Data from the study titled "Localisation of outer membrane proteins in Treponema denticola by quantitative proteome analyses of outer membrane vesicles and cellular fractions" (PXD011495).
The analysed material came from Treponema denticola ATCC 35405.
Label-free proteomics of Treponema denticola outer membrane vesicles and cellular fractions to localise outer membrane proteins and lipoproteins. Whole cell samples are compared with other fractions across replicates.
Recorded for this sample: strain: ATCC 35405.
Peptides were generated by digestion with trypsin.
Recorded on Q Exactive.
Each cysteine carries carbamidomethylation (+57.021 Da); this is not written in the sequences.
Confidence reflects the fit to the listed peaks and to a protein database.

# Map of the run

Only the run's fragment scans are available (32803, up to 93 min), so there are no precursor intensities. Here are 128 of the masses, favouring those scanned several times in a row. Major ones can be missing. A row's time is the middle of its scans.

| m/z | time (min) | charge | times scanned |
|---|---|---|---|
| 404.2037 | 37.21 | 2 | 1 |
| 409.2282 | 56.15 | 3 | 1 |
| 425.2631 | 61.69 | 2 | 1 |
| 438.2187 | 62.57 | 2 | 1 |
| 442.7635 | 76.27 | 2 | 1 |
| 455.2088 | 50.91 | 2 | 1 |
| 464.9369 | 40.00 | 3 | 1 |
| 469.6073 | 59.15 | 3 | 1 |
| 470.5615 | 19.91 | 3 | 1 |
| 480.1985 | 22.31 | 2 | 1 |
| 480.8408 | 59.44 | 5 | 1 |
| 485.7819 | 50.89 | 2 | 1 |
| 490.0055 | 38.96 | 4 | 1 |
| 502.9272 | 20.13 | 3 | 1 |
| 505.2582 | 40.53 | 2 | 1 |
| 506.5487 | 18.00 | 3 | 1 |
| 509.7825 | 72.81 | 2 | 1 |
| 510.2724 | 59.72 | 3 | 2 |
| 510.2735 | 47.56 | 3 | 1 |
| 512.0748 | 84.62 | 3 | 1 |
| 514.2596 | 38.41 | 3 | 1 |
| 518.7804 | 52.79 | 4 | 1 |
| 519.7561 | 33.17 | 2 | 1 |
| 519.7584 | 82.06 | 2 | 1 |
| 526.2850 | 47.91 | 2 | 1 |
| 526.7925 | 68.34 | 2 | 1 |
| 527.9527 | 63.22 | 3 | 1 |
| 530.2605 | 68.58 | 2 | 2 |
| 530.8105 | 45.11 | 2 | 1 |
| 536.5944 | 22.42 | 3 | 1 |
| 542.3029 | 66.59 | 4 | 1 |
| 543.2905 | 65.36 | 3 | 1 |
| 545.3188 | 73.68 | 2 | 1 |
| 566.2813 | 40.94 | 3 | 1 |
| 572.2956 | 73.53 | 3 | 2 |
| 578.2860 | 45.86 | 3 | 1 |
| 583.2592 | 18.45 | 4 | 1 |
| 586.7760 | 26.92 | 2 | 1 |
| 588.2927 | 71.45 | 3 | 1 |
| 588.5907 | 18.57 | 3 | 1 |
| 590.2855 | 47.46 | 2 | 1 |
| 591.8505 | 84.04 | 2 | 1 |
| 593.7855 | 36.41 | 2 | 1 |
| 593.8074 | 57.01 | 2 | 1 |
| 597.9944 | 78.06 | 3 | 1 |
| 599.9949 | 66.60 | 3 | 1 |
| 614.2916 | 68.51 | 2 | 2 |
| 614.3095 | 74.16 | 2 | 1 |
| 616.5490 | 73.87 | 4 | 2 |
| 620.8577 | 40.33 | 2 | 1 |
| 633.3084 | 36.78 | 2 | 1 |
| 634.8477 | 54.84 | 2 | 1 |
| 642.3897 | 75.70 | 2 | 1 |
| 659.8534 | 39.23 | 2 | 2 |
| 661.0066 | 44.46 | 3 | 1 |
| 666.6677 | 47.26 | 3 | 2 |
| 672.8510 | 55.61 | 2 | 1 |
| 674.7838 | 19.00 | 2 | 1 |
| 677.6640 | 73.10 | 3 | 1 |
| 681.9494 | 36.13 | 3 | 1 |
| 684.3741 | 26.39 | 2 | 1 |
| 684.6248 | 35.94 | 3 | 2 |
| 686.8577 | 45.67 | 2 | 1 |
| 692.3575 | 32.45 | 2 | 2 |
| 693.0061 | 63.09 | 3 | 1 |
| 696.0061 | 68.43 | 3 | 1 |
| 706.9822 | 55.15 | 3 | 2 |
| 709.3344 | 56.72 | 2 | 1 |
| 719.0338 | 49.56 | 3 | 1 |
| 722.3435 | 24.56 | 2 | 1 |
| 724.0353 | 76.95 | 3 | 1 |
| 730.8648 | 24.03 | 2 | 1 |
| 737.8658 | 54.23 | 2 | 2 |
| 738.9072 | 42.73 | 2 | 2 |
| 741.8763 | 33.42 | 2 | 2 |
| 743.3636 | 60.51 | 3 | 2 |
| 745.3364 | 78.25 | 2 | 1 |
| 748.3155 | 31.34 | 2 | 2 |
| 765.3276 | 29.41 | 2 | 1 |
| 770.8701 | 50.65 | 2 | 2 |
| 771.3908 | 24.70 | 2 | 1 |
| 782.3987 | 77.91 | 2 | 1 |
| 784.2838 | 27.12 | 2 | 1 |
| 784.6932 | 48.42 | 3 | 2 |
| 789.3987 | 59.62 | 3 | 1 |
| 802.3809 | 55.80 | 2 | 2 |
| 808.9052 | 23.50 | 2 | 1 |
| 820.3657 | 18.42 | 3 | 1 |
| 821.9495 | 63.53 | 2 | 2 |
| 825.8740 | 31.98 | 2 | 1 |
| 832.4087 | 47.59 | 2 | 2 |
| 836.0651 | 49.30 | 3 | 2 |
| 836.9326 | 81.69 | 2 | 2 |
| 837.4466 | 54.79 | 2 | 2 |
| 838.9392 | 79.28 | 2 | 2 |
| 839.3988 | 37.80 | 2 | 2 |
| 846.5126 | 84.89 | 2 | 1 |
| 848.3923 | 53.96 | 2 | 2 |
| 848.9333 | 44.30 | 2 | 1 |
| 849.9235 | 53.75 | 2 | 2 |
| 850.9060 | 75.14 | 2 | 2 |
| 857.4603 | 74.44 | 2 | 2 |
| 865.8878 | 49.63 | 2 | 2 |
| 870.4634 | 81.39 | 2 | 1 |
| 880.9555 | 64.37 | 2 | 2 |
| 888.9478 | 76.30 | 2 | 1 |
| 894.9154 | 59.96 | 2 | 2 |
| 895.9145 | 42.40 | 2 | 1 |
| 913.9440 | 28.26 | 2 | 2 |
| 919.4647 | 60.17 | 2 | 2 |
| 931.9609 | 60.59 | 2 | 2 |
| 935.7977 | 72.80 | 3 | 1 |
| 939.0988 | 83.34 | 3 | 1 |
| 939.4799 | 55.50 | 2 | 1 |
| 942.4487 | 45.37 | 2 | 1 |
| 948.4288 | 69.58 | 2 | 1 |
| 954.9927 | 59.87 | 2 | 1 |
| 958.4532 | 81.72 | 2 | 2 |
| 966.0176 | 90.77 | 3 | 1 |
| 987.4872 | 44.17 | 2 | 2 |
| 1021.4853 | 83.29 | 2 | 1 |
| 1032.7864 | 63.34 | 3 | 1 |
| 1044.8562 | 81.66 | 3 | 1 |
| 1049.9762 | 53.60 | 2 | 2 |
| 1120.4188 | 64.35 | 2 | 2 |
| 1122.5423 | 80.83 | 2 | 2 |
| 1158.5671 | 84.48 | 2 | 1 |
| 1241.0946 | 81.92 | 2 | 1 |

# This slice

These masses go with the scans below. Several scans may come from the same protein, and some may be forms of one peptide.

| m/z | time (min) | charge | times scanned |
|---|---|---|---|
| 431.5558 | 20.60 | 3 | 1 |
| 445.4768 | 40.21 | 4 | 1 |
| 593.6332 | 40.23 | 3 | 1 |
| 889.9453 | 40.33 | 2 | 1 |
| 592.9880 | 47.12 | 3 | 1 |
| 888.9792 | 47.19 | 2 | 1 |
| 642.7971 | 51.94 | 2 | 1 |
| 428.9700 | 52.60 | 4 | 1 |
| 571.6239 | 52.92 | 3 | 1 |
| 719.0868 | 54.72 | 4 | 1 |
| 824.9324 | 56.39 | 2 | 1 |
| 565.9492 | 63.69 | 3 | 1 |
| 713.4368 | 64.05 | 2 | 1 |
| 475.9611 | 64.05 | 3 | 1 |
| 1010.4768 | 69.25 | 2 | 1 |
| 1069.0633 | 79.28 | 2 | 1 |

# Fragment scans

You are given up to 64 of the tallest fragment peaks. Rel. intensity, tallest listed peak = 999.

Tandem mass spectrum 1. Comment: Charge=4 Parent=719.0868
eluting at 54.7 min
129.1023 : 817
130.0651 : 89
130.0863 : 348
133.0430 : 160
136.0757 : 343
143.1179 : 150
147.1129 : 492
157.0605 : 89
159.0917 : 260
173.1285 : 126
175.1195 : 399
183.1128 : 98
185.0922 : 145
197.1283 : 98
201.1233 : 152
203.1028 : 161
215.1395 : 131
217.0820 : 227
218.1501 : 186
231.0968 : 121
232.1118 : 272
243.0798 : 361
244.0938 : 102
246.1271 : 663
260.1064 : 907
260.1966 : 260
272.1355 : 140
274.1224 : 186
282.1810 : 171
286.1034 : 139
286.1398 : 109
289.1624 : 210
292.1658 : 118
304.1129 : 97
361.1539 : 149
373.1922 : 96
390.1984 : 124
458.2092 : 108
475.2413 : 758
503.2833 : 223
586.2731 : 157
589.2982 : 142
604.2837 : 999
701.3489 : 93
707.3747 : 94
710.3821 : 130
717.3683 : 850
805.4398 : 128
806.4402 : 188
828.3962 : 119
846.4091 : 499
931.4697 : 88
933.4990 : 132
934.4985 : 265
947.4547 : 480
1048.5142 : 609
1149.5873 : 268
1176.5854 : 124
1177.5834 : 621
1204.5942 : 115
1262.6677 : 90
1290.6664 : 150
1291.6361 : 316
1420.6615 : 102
Interpreted peaks: {"y(1)": 175.12, "y(2)": 289.16, "y(3)": 475.24, "y(4)": 604.28, "y(5)": 717.37, "y(6)": 846.41, "y(7)": 947.45, "y(8)": 1048.51, "y(10)": 1204.59, "y(11)": 1291.64, "y(12)": 1420.66, "b(2)": 260.11, "b(3)": 373.19, "y(2)-NH3": 272.14, "y(3)-NH3": 458.21, "y(4)-H2O": 586.27, "y(6)-H2O": 828.40, "a(2)": 232.11, "internal-LS-CO": 173.13, "internal-LS-H2O": 183.11, "internal-TT-H2O": 185.09, "internal-LS": 201.12, "internal-TT": 203.10, "internal-SE": 217.08, "internal-TE": 231.10, "internal-CL-CO": 246.13, "internal-CL": 274.12, "internal-SSE-H2O": 286.10, "internal-YK": 292.17, "internal-SSE": 304.11, "internal-CLS": 361.15, "imm C(cam)": 133.04, "imm Y": 136.08, "imm W": 159.09}
Matches:
#1 VCLSSEYKEDNKESGVTTEIEWNR [99%]
Likely co-fragmented peptide: RLWYSVQNEIK (2+, m/z 718.39): y(1) 147.11, y(2) 260.20, y(4) 503.28, b(6) 805.44, b(7) 933.50, b(9) 1176.59

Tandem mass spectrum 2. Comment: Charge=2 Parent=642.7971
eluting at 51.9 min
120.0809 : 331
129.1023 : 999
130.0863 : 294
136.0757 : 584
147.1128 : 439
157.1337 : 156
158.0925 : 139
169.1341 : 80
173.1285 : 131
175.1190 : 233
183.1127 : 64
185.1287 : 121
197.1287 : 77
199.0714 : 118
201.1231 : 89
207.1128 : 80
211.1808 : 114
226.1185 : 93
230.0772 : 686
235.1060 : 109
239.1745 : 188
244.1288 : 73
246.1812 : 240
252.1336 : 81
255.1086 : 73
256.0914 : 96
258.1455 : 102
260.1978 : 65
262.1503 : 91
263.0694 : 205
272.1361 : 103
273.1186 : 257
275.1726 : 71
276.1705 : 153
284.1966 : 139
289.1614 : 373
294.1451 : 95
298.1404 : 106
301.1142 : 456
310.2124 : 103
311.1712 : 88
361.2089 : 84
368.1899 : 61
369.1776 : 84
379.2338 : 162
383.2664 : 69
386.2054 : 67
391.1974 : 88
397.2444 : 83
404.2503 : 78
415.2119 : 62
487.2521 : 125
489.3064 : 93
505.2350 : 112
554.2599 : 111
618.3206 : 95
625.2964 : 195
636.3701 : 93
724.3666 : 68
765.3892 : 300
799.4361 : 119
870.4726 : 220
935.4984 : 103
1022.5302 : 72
Interpreted peaks: {"y(1)": 175.12, "y(2)": 289.16, "y(4)": 505.24, "y(5)": 618.32, "y(6)": 765.39, "y(8)": 935.50, "y(9)": 1022.53, "b(2)": 263.07, "y(1)-NH3": 158.09, "y(2)-NH3": 272.14, "b(2)-CH4SO": 199.07, "imm F": 120.08}
Matches:
#1 M(ox)DSGIFITDNR [99%]

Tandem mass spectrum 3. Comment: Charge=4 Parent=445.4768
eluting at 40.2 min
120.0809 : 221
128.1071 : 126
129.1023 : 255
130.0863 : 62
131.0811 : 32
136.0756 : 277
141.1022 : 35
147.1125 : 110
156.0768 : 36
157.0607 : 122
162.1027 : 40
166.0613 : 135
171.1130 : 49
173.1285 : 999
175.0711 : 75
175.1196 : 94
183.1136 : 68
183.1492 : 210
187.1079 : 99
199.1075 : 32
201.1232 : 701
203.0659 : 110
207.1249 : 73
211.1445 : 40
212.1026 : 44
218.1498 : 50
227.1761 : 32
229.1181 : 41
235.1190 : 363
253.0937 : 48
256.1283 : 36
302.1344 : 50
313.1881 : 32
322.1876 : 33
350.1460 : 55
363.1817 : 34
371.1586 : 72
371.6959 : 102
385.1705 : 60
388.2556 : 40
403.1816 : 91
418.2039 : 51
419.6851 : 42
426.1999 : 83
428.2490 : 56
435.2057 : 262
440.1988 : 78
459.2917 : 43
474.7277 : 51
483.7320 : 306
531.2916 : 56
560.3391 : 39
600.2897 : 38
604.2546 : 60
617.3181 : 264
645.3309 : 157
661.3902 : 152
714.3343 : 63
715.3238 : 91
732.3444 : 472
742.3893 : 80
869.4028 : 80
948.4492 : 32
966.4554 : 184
Interpreted peaks: {"y(1)": 147.11, "y(5)": 617.32, "y(6)": 732.34, "y(7)": 869.40, "y(7) 2+": 435.21, "y(8)": 966.46, "y(8) 2+": 483.73, "b(2)": 201.12, "b(4)": 403.18, "y(1)-H2O": 129.10, "y(1)-NH3": 130.09, "y(5)-NH3": 600.29, "y(6)-NH3": 715.32, "b(2)-H2O": 183.11, "b(4)-H2O": 385.17, "a(2)": 173.13, "internal-TP-CO": 171.11, "internal-SD-CO": 175.07, "internal-PI-CO": 183.15, "internal-TP": 199.11, "internal-SD": 203.07, "internal-PH-CO": 207.12, "internal-PI": 211.14, "internal-PH": 235.12, "internal-HN(deam)": 253.09, "internal-SDV": 302.13, "internal-PHN(deam)": 350.15}
Matches:
#1 SISDVTPIPHN(deam)GCRPK [90%]

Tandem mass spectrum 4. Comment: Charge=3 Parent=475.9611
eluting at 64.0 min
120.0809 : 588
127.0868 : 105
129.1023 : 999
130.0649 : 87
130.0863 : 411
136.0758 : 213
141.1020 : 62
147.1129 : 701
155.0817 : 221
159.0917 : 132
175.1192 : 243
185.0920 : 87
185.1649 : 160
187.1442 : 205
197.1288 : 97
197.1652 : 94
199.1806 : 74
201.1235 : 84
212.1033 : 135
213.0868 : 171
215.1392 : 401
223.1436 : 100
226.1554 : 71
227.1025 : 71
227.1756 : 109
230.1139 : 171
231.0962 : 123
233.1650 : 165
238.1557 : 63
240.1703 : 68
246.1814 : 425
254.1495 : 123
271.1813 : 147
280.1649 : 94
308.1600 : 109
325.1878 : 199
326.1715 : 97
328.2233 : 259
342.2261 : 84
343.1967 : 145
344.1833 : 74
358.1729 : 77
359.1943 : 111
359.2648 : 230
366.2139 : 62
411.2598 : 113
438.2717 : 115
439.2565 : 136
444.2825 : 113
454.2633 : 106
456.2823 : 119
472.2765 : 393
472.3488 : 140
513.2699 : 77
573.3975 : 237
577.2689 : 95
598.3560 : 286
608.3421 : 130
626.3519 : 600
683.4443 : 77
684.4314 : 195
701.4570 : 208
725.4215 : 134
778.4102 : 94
Interpreted peaks: {"y(1)": 147.11, "y(2)": 246.18, "y(3)": 359.26, "y(4)": 472.35, "y(5)": 573.40, "y(6)": 701.46, "b(3)": 359.19, "b(4)": 472.28, "b(6)": 626.35, "b(7)": 725.42, "y(1)-H2O": 129.10, "y(1)-NH3": 130.09, "y(6)-H2O": 683.44, "y(6)-NH3": 684.43, "y(6)-H2O 2+": 342.23, "b(4)-H2O": 454.26, "b(6)-H2O": 608.34, "a(4)": 444.28, "a(6)": 598.36, "internal-PGV": 254.15, "internal-QTL-H2O": 325.19, "internal-TEL-H2O": 326.17, "internal-TLL": 328.22, "internal-QTL": 343.20, "internal-TEL": 344.18, "internal-QTLL": 456.28}
Matches:
#1 KTELPGVQTLLVK [99%]

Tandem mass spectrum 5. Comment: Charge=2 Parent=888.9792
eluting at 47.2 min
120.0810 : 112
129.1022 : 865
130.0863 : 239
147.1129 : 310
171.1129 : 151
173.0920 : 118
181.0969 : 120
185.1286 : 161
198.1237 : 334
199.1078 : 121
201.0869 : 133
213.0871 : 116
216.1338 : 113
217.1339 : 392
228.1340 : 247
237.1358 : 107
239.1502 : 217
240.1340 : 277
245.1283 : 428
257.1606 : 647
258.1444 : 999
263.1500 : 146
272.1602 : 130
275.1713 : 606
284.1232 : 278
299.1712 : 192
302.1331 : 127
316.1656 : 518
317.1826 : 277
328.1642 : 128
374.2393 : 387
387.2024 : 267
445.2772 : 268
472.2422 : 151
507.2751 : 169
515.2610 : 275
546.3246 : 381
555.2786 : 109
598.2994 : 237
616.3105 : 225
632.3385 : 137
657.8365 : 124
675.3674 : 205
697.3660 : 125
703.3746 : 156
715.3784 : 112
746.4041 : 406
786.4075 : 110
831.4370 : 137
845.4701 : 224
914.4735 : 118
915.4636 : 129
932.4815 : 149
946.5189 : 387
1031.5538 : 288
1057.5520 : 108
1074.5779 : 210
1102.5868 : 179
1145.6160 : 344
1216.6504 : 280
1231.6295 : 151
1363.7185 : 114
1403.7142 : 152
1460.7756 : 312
Interpreted peaks: {"y(1)": 147.11, "y(2)": 275.17, "y(3)": 374.24, "y(4)": 445.28, "y(5)": 546.32, "y(6)": 675.37, "y(7)": 746.40, "y(8)": 845.47, "y(9)": 946.52, "y(10)": 1074.58, "y(11)": 1145.62, "y(12)": 1216.65, "y(13)": 1363.72, "y(14)": 1460.78, "b(2)": 216.13, "b(3)": 317.18, "b(6)": 632.34, "b(7)": 703.37, "b(8)": 831.44, "b(9)": 932.48, "b(10)": 1031.55, "b(11)": 1102.59, "b(12)": 1231.63, "b(14)": 1403.71, "y(1)-H2O": 129.10, "y(1)-NH3": 130.09, "y(2)-H2O": 257.16, "y(2)-NH3": 258.14, "y(10)-NH3": 1057.55, "b(2)-H2O": 198.12, "b(2)-NH3": 199.11, "b(3)-H2O": 299.17, "b(9)-H2O": 914.47, "b(9)-NH3": 915.46, "b(10)-H2O 2+": 507.28, "b(13)-H2O 2+": 657.84, "internal-VA": 171.11, "internal-TA": 173.09, "internal-AE": 201.09, "internal-PF-CO": 217.13, "internal-VQ": 228.13, "internal-PF": 245.13, "internal-TVA": 272.16, "internal-AET-H2O": 284.12, "internal-AET": 302.13, "internal-PFA": 316.17, "internal-PFAA": 387.20, "internal-PFAAQ": 515.26, "internal-PFAAQT": 616.31, "imm F": 120.08}
Matches:
#1 KSTPFAAQTVAETAVQK [99%]

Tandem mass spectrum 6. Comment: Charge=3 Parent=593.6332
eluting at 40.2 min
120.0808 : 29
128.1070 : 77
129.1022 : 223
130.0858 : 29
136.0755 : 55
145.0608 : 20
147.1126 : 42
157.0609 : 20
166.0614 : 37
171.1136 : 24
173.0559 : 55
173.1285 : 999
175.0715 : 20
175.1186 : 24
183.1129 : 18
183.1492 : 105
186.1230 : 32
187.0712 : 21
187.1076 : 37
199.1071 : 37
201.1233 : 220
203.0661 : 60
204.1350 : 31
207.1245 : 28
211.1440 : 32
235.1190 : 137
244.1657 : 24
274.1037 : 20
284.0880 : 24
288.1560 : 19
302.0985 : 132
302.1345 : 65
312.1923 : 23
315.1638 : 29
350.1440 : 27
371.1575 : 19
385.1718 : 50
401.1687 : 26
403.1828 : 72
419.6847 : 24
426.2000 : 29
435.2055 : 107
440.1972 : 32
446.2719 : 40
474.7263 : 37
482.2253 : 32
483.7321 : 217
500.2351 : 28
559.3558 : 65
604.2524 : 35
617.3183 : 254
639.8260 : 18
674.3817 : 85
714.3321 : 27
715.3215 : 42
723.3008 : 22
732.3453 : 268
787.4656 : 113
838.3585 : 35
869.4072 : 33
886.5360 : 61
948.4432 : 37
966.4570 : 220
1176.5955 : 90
Same neutral mass as scan 3, at another charge and at about the same time. Recurring here: scan 3's b(4), y(1), y(5), y(6), y(7), y(7) 2+, y(8) and y(8) 2+.
Interpreted peaks: {"y(1)": 147.11, "y(2)": 244.17, "y(5)": 617.32, "y(6)": 732.35, "y(7)": 869.41, "y(7) 2+": 435.21, "y(8)": 966.46, "y(8) 2+": 483.73, "y(10)": 1176.60, "b(2)": 201.12, "b(3)": 288.16, "b(4)": 403.18, "y(1)-H2O": 129.10, "y(1)-NH3": 130.09, "y(6)-NH3": 715.32, "b(2)-H2O": 183.11, "b(4)-H2O": 385.17, "a(2)": 173.13, "internal-N(deam)G-CO": 145.06, "internal-TP-CO": 171.11, "internal-N(deam)G": 173.06, "internal-SD-CO": 175.07, "internal-PI-CO": 183.15, "internal-TP": 199.11, "internal-SD": 203.07, "internal-PH-CO": 207.12, "internal-PI": 211.14, "internal-PH": 235.12, "internal-SDV": 302.13, "internal-TPI": 312.19, "internal-PHN(deam)": 350.14, "internal-PHN(deam)GCR": 723.30}
Matches:
#1 SISDVTPIPHN(deam)GCRPK [99%]

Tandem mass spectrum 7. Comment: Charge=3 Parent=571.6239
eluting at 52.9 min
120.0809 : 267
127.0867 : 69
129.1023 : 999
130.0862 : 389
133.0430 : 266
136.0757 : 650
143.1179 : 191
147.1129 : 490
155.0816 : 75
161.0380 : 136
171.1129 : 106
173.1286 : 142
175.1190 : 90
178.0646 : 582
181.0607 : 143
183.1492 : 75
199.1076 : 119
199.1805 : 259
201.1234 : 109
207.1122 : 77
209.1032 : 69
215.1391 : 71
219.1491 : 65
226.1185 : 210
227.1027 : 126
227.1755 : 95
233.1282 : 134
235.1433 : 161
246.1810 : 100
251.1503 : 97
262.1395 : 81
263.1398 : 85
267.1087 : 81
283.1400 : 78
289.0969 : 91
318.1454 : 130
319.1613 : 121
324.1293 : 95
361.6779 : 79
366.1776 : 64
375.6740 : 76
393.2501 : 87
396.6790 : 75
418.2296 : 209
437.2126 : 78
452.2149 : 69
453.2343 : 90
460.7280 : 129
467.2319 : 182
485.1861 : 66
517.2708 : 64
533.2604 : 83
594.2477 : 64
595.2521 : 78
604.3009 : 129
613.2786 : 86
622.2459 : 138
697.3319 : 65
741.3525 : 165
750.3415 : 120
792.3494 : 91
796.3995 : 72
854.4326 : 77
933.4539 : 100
Interpreted peaks: {"y(1)": 147.11, "y(2)": 246.18, "y(3)": 393.25, "b(2)": 289.10, "y(1)-H2O": 129.10, "y(1)-NH3": 130.09, "a(1)": 133.04, "internal-PYG": 318.15, "internal-HEV": 366.18, "internal-GLHE": 437.21, "internal-PYGLHE": 697.33, "imm F": 120.08, "imm Y": 136.08}
Matches:
#1 CQPYGLHEVHVFVK [90%]
Likely co-fragmented peptide: KPEEEHLGILGPQLHADVGDK (4+, m/z 571.30): y(2) 262.14, y(3) 319.16, y(4) 418.23, y(5) 533.26, b(5) 613.28, y(7) 741.35, b(6) 750.34, y(8) 854.43

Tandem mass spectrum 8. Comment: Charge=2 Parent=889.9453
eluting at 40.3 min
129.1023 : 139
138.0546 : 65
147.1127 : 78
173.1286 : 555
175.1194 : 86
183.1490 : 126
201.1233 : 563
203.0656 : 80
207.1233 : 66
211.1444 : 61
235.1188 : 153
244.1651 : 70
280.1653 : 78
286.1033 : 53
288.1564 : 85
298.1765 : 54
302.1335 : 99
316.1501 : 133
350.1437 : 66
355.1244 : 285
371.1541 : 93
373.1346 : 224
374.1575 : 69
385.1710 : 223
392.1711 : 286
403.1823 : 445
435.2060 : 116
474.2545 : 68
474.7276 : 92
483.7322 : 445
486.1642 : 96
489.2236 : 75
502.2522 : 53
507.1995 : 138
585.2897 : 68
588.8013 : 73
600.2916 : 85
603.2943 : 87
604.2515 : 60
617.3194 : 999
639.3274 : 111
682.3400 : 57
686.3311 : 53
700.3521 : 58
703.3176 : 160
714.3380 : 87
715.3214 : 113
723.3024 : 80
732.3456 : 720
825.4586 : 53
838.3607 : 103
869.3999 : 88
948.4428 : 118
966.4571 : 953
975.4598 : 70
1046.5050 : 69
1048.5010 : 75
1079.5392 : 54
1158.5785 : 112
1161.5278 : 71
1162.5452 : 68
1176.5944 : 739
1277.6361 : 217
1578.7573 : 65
The same neutral mass as scan 6, in a different charge state and at about the same time. The peaks in common include scan 6's y(1), y(2), y(5), y(6), y(7), y(8), y(8) 2+ and y(10).
Interpreted peaks: {"y(1)": 147.11, "y(2)": 244.17, "y(5)": 617.32, "y(6)": 732.35, "y(7)": 869.40, "y(8)": 966.46, "y(8) 2+": 483.73, "y(9)": 1079.54, "y(10)": 1176.59, "y(10) 2+": 588.80, "y(11)": 1277.64, "y(11) 2+": 639.33, "y(14)": 1578.76, "b(2)": 201.12, "b(3)": 288.16, "b(4)": 403.18, "b(5)": 502.25, "b(6)": 603.29, "b(7)": 700.35, "y(1)-H2O": 129.10, "y(5)-NH3": 600.29, "y(6)-NH3": 715.32, "b(4)-H2O": 385.17, "b(6)-H2O": 585.29, "b(7)-H2O": 682.34, "a(2)": 173.13, "a(5)": 474.25, "internal-PI-CO": 183.15, "internal-SD": 203.07, "internal-PH-CO": 207.12, "internal-PI": 211.14, "internal-PH": 235.12, "internal-VTP-H2O": 280.17, "internal-VTP": 298.18, "internal-SDV": 302.13, "internal-ISD": 316.15, "internal-PHN(deam)": 350.14, "internal-GCR": 374.16, "internal-PHN(deam)GCR": 723.30}
Matches:
#1 SISDVTPIPHN(deam)GCRPK [99%]

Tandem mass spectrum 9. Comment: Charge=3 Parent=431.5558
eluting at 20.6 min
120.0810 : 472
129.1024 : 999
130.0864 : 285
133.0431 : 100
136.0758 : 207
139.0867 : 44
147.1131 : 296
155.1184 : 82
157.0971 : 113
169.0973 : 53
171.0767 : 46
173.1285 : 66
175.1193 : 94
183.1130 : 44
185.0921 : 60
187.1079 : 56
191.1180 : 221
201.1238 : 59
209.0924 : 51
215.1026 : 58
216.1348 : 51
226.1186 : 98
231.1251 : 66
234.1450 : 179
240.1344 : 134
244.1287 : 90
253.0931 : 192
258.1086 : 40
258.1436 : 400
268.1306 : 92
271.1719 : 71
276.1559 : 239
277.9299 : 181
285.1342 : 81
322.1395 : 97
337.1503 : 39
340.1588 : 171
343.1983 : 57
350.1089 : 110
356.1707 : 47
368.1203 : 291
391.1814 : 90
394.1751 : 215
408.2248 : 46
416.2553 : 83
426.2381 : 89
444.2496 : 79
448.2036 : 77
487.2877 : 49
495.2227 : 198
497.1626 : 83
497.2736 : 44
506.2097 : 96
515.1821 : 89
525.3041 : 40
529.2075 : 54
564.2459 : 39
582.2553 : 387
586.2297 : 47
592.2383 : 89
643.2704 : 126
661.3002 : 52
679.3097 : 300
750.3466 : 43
Interpreted peaks: none
Matches: none found

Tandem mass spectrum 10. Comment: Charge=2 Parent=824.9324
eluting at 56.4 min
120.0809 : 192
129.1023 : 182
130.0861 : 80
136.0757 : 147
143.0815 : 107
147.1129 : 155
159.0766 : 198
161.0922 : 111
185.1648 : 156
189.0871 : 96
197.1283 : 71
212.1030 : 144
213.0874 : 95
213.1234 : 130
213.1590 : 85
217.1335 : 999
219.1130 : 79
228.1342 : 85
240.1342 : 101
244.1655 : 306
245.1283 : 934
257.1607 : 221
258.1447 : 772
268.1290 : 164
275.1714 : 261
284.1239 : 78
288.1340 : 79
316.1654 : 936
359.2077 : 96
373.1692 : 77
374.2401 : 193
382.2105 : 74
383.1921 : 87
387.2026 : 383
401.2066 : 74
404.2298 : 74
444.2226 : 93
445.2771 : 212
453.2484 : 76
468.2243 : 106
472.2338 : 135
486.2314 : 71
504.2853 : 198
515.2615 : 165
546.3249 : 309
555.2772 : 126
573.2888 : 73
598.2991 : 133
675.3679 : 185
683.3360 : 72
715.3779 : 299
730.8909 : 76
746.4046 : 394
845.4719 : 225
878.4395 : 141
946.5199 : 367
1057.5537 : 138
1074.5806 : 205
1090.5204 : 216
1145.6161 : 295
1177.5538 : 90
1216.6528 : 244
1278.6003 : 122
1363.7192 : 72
Compared with scan 5, the neutral mass is about 128.09 Da lighter. The peaks in common include scan 5's y(6), y(7), y(8), y(9), y(10), y(11), y(12) and y(13). Shifted by that mass: that scan's b(3) to 189.09 (b(2) here).
Interpreted peaks: {"y(1)": 147.11, "y(2)": 275.17, "y(3)": 374.24, "y(4)": 445.28, "y(5)": 546.32, "y(6)": 675.37, "y(7)": 746.40, "y(8)": 845.47, "y(9)": 946.52, "y(10)": 1074.58, "y(11)": 1145.62, "y(12)": 1216.65, "y(13)": 1363.72, "y(14) 2+": 730.89, "b(2)": 189.09, "y(1)-H2O": 129.10, "y(1)-NH3": 130.09, "y(2)-H2O": 257.16, "y(10)-NH3": 1057.55, "b(3)-H2O": 268.13, "b(5)-H2O": 486.23, "a(2)": 161.09, "a(3)": 258.14, "internal-PFA": 316.17, "internal-AETA": 373.17, "internal-PFAA": 387.20, "internal-TVAE": 401.21, "internal-PFAAQ": 515.26, "imm F": 120.08}
Matches:
#1 STPFAAQTVAETAVQK [99%]

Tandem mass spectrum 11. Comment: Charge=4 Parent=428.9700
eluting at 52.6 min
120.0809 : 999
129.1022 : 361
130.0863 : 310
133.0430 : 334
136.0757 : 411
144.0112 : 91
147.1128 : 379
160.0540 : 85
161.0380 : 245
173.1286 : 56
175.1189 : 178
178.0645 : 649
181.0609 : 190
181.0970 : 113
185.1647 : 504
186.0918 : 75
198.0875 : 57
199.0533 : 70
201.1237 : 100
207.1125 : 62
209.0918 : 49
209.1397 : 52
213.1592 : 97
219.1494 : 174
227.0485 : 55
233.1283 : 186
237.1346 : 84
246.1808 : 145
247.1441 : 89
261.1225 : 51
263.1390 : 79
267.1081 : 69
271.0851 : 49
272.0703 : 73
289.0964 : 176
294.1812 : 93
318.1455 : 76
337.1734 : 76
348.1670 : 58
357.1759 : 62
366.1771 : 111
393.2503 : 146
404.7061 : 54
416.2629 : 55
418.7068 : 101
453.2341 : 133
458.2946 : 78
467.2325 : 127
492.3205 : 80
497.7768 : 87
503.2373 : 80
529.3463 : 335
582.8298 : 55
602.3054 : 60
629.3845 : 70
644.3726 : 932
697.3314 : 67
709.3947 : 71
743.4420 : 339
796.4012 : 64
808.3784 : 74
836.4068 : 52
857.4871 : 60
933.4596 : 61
Same neutral mass as scan 7, at another charge and at about the same time. Shared peaks include scan 7's b(2), y(1), y(2) and y(3).
Interpreted peaks: {"y(1)": 147.11, "y(2)": 246.18, "y(3)": 393.25, "y(4)": 492.32, "y(7)": 857.49, "y(8) 2+": 497.78, "y(10) 2+": 582.83, "b(2)": 289.10, "y(1)-H2O": 129.10, "y(1)-NH3": 130.09, "b(2)-H2O": 271.09, "b(2)-NH3": 272.07, "a(1)": 133.04, "internal-PYG": 318.15, "internal-HEV-H2O": 348.17, "internal-HEV": 366.18, "internal-HEVH": 503.24, "internal-PYGLHE": 697.33, "imm F": 120.08, "imm Y": 136.08}
Matches:
#1 CQPYGLHEVHVFVK [99%]

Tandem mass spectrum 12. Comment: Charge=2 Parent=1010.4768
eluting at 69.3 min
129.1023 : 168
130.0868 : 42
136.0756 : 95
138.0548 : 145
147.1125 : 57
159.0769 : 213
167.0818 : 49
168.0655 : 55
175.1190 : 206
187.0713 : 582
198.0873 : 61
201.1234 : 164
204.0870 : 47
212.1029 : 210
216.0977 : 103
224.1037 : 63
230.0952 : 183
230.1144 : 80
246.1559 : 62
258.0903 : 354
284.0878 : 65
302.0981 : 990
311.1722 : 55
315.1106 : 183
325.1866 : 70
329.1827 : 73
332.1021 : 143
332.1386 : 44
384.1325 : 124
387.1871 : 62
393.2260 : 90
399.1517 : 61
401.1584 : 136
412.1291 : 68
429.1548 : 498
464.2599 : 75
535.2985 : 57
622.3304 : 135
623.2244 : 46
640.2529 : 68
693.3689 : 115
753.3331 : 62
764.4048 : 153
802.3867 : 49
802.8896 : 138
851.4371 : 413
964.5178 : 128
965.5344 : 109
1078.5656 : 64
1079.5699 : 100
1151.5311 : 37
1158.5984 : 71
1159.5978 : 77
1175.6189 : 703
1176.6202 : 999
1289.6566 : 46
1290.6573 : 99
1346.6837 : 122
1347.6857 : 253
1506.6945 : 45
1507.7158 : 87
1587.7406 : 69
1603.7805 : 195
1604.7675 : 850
Interpreted peaks: {"y(1)": 175.12, "y(2)": 246.16, "y(3)": 393.23, "y(4)": 464.26, "y(5)": 535.30, "y(6)": 622.33, "y(7)": 693.37, "y(8)": 764.40, "y(9)": 851.44, "y(10)": 964.52, "y(11)": 1078.57, "y(12)": 1175.62, "y(13)": 1289.66, "y(14)": 1346.68, "y(16)": 1603.78, "y(16) 2+": 802.39, "b(2)": 187.07, "b(3)": 302.10, "y(12)-NH3": 1158.60, "b(3)-H2O": 284.09, "a(2)": 159.08, "internal-IS": 201.12, "internal-NP": 212.10, "internal-PC-CO": 230.10, "internal-SAA": 230.11, "internal-PC": 258.09, "internal-PCG": 315.11, "internal-PNI": 325.19, "internal-CGN": 332.10, "internal-PCGN": 429.15, "internal-PCGNPN": 640.25, "y(16) 2+ iso1": 802.89, "y(11) iso1": 1079.57, "y(12)-NH3 iso1": 1159.60, "y(12) iso1": 1176.62, "y(13) iso1": 1290.66, "y(14) iso1": 1347.69}
Matches:
#1 DADIPCGNPNISAASAAFAR selected as M+2 [99%]

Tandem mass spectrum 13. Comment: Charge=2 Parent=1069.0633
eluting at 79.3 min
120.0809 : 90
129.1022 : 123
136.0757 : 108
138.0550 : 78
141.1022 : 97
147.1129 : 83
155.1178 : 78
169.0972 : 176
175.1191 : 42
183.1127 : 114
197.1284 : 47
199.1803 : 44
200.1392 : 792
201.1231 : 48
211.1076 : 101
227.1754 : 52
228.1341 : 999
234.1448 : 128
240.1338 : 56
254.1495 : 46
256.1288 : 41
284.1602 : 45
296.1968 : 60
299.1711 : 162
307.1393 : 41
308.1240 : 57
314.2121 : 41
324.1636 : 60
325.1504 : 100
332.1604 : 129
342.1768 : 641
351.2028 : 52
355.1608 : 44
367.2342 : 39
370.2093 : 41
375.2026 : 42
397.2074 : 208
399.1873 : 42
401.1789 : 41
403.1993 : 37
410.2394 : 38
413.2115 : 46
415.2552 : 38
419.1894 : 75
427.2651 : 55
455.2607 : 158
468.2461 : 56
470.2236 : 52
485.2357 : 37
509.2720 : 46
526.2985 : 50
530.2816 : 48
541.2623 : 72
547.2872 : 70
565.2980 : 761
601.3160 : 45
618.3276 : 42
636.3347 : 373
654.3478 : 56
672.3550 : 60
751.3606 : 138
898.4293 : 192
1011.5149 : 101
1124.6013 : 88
Interpreted peaks: {"y(1)": 147.11, "y(2)": 234.14, "y(3)": 397.21, "y(4)": 468.25, "y(5)": 565.30, "y(6)": 636.33, "y(7)": 751.36, "y(8)": 898.43, "y(9)": 1011.51, "y(10)": 1124.60, "b(2)": 228.13, "b(3)": 342.18, "b(4)": 455.26, "b(5)": 526.30, "y(1)-H2O": 129.10, "y(5)-H2O": 547.29, "y(6)-H2O": 618.33, "y(12)-NH3 2+": 654.35, "b(2)-NH3": 211.11, "b(3)-H2O": 324.16, "b(3)-NH3": 325.15, "b(5)-NH3": 509.27, "a(2)": 200.14, "a(4)": 427.27, "internal-AP-CO": 141.10, "internal-AP": 169.10, "internal-SI-H2O": 183.11, "internal-IL-CO": 199.18, "internal-SI": 201.12, "internal-IL": 227.18, "internal-APA": 240.13, "internal-NIA": 299.17, "internal-PAY": 332.16, "internal-DAPA": 355.16, "internal-NIAA": 370.21, "internal-APAY": 403.20, "internal-TSIL": 415.26, "internal-PAYS": 419.19, "imm F": 120.08, "imm Y": 136.08}
Matches:
#1 NINIAADTSILIFDAPAYSK [99%]

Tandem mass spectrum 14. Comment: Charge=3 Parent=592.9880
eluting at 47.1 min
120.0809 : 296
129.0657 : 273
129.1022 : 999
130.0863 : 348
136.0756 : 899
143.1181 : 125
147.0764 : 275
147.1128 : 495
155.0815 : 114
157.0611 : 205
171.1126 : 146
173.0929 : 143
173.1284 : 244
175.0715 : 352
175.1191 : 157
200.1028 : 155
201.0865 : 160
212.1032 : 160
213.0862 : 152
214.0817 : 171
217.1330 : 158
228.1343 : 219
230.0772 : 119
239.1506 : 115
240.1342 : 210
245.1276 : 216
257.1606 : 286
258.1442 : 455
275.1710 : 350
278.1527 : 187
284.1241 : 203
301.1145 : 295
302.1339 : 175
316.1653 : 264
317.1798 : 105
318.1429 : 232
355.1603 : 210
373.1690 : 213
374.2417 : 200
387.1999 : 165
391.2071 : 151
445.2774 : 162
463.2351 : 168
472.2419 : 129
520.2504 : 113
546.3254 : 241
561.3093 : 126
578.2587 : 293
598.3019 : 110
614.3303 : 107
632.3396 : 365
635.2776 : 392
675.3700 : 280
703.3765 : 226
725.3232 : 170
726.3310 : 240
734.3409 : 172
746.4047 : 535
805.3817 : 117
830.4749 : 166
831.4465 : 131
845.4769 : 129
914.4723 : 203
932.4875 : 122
Same neutral mass as scan 5, at another charge and at about the same time. The peaks in common include that scan's y(1), y(2), y(3), y(4), y(5), y(6), y(7) and y(8).
Interpreted peaks: {"y(1)": 147.11, "y(2)": 275.17, "y(3)": 374.24, "y(4)": 445.28, "y(5)": 546.33, "y(6)": 675.37, "y(7)": 746.40, "y(8)": 845.48, "b(3)": 317.18, "b(5)": 561.31, "b(6)": 632.34, "b(7)": 703.38, "b(8)": 831.45, "b(9)": 932.49, "y(1)-H2O": 129.10, "y(1)-NH3": 130.09, "y(2)-H2O": 257.16, "y(2)-NH3": 258.14, "b(6)-H2O": 614.33, "b(9)-H2O": 914.47, "internal-AET-H2O": 284.12, "internal-AET": 302.13, "internal-PFA": 316.17, "imm F": 120.08}
Matches:
#1 KSTPFAAQTVAETAVQK [99%]

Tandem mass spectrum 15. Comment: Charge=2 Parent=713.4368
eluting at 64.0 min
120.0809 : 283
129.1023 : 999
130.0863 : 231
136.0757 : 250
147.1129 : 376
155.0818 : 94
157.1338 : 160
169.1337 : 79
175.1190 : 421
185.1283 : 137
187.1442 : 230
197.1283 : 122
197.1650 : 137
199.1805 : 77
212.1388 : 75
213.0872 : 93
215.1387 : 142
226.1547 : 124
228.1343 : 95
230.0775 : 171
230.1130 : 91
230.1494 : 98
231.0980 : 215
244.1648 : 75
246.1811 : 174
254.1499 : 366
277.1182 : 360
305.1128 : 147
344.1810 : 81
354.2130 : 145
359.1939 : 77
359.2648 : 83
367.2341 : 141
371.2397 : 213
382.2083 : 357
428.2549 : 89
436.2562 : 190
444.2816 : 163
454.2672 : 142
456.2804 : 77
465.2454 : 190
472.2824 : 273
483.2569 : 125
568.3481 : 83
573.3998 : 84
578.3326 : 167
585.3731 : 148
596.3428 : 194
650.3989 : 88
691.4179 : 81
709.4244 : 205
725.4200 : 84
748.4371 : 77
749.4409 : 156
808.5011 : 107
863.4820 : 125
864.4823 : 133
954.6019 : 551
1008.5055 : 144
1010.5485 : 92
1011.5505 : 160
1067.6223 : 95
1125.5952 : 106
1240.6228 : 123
Same neutral mass as scan 4, at another charge and at about the same time. Shared peaks include that scan's b(3), b(4), b(7), y(1), y(2), y(3) and y(5).
Interpreted peaks: {"y(1)": 147.11, "y(2)": 246.18, "y(3)": 359.26, "y(5)": 573.40, "y(9)": 954.60, "b(2)": 230.15, "b(3)": 359.19, "b(4)": 472.28, "b(7)": 725.42, "b(10)": 1067.62, "y(1)-H2O": 129.10, "y(1)-NH3": 130.09, "b(2)-H2O": 212.14, "b(4)-H2O": 454.27, "b(7)-H2O 2+": 354.21, "a(4)": 444.28, "internal-PGV": 254.15, "internal-TEL": 344.18, "internal-LPGV": 367.23, "internal-PGVQ": 382.21, "internal-QTLL": 456.28, "internal-PGVQT": 483.26, "internal-PGVQTL": 596.34}
Matches:
#1 KTELPGVQTLLVK [99%]

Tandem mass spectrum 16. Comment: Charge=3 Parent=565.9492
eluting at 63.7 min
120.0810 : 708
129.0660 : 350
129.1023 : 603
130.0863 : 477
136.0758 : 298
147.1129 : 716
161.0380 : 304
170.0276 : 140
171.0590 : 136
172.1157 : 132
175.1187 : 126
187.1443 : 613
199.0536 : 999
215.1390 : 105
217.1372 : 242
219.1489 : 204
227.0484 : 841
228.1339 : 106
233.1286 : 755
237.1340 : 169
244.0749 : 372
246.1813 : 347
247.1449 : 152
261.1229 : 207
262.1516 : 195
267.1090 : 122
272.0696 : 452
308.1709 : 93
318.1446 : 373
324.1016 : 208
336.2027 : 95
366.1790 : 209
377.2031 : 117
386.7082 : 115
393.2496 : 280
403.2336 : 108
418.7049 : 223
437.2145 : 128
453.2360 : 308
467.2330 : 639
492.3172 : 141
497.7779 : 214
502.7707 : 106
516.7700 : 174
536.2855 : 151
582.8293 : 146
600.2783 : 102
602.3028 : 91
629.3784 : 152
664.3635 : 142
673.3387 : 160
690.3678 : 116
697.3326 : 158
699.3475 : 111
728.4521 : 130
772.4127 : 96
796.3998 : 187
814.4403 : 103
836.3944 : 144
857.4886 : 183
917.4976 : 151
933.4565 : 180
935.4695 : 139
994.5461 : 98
Compared with scan 7, this peptide measures about 17.02 Da lighter. The peaks in common include scan 7's y(1), y(2) and y(3). Moved by the same mass: scan 7's b(2) to 272.07.
Interpreted peaks: {"y(1)": 147.11, "y(2)": 246.18, "y(3)": 393.25, "y(4)": 492.32, "y(5)": 629.38, "y(6)": 728.45, "y(7)": 857.49, "y(8)": 994.55, "y(8) 2+": 497.78, "y(10) 2+": 582.83, "y(11) 2+": 664.36, "b(2)": 272.07, "y(1)-H2O": 129.10, "y(1)-NH3": 130.09, "a(2)": 244.07, "internal-GLH": 308.17, "internal-PYG": 318.14, "internal-VHV": 336.20, "internal-HEV": 366.18, "internal-GLHE": 437.21, "internal-PYGLHE": 697.33, "imm F": 120.08, "imm Y": 136.08}
Matches:
#1 CQ(-nh3)PYGLHEVHVFVK [75%]

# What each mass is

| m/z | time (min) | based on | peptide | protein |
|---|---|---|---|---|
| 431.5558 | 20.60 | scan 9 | no label | - |
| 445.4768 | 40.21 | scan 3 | SISDVTPIPHN(deam)GCRPK | rpsK |
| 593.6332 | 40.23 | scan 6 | SISDVTPIPHN(deam)GCRPK | rpsK |
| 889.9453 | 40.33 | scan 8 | SISDVTPIPHN(deam)GCRPK | rpsK |
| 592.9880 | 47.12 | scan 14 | KSTPFAAQTVAETAVQK | rpsK |
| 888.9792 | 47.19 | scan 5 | KSTPFAAQTVAETAVQK | rpsK |
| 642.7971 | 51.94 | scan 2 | M(ox)DSGIFITDNR | Uncharacterized protein (Q73JZ4) |
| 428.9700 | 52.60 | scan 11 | CQPYGLHEVHVFVK | rpsK |
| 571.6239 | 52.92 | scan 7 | CQPYGLHEVHVFVK | rpsK |
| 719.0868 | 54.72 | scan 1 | VCLSSEYKEDNKESGVTTEIEWNR | Uncharacterized protein (Q73JZ4) |
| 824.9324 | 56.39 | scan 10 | STPFAAQTVAETAVQK | rpsK |
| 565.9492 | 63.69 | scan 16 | CQ(-nh3)PYGLHEVHVFVK (uncertain) | rpsK, if the peptide is right |
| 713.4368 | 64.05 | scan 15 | KTELPGVQTLLVK | Uncharacterized protein (Q73JZ4) |
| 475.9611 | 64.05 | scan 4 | KTELPGVQTLLVK | Uncharacterized protein (Q73JZ4) |
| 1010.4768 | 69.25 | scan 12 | DADIPCGNPNISAASAAFAR selected as M+2 | Uncharacterized protein (Q73JZ4) |
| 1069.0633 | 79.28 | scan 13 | NINIAADTSILIFDAPAYSK | Uncharacterized protein (Q73JZ4) |

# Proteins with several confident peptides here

- Scans 1, 2, 4, 12, 13 and 15: 5 peptides of Uncharacterized protein (TDE_2545, Q73JZ4). These scans cover residues 1-11, 29-52, 67-86, 132-151 and 162-174 of its 214 residues.
- Scans 3, 5, 6, 7, 8, 10, 11 and 14: 4 peptides of Small ribosomal subunit protein uS11 (rpsK, Q73PK9). These scans cover residues 54-84 and 106-121 of its 126 residues. Scan 16 may belong here too.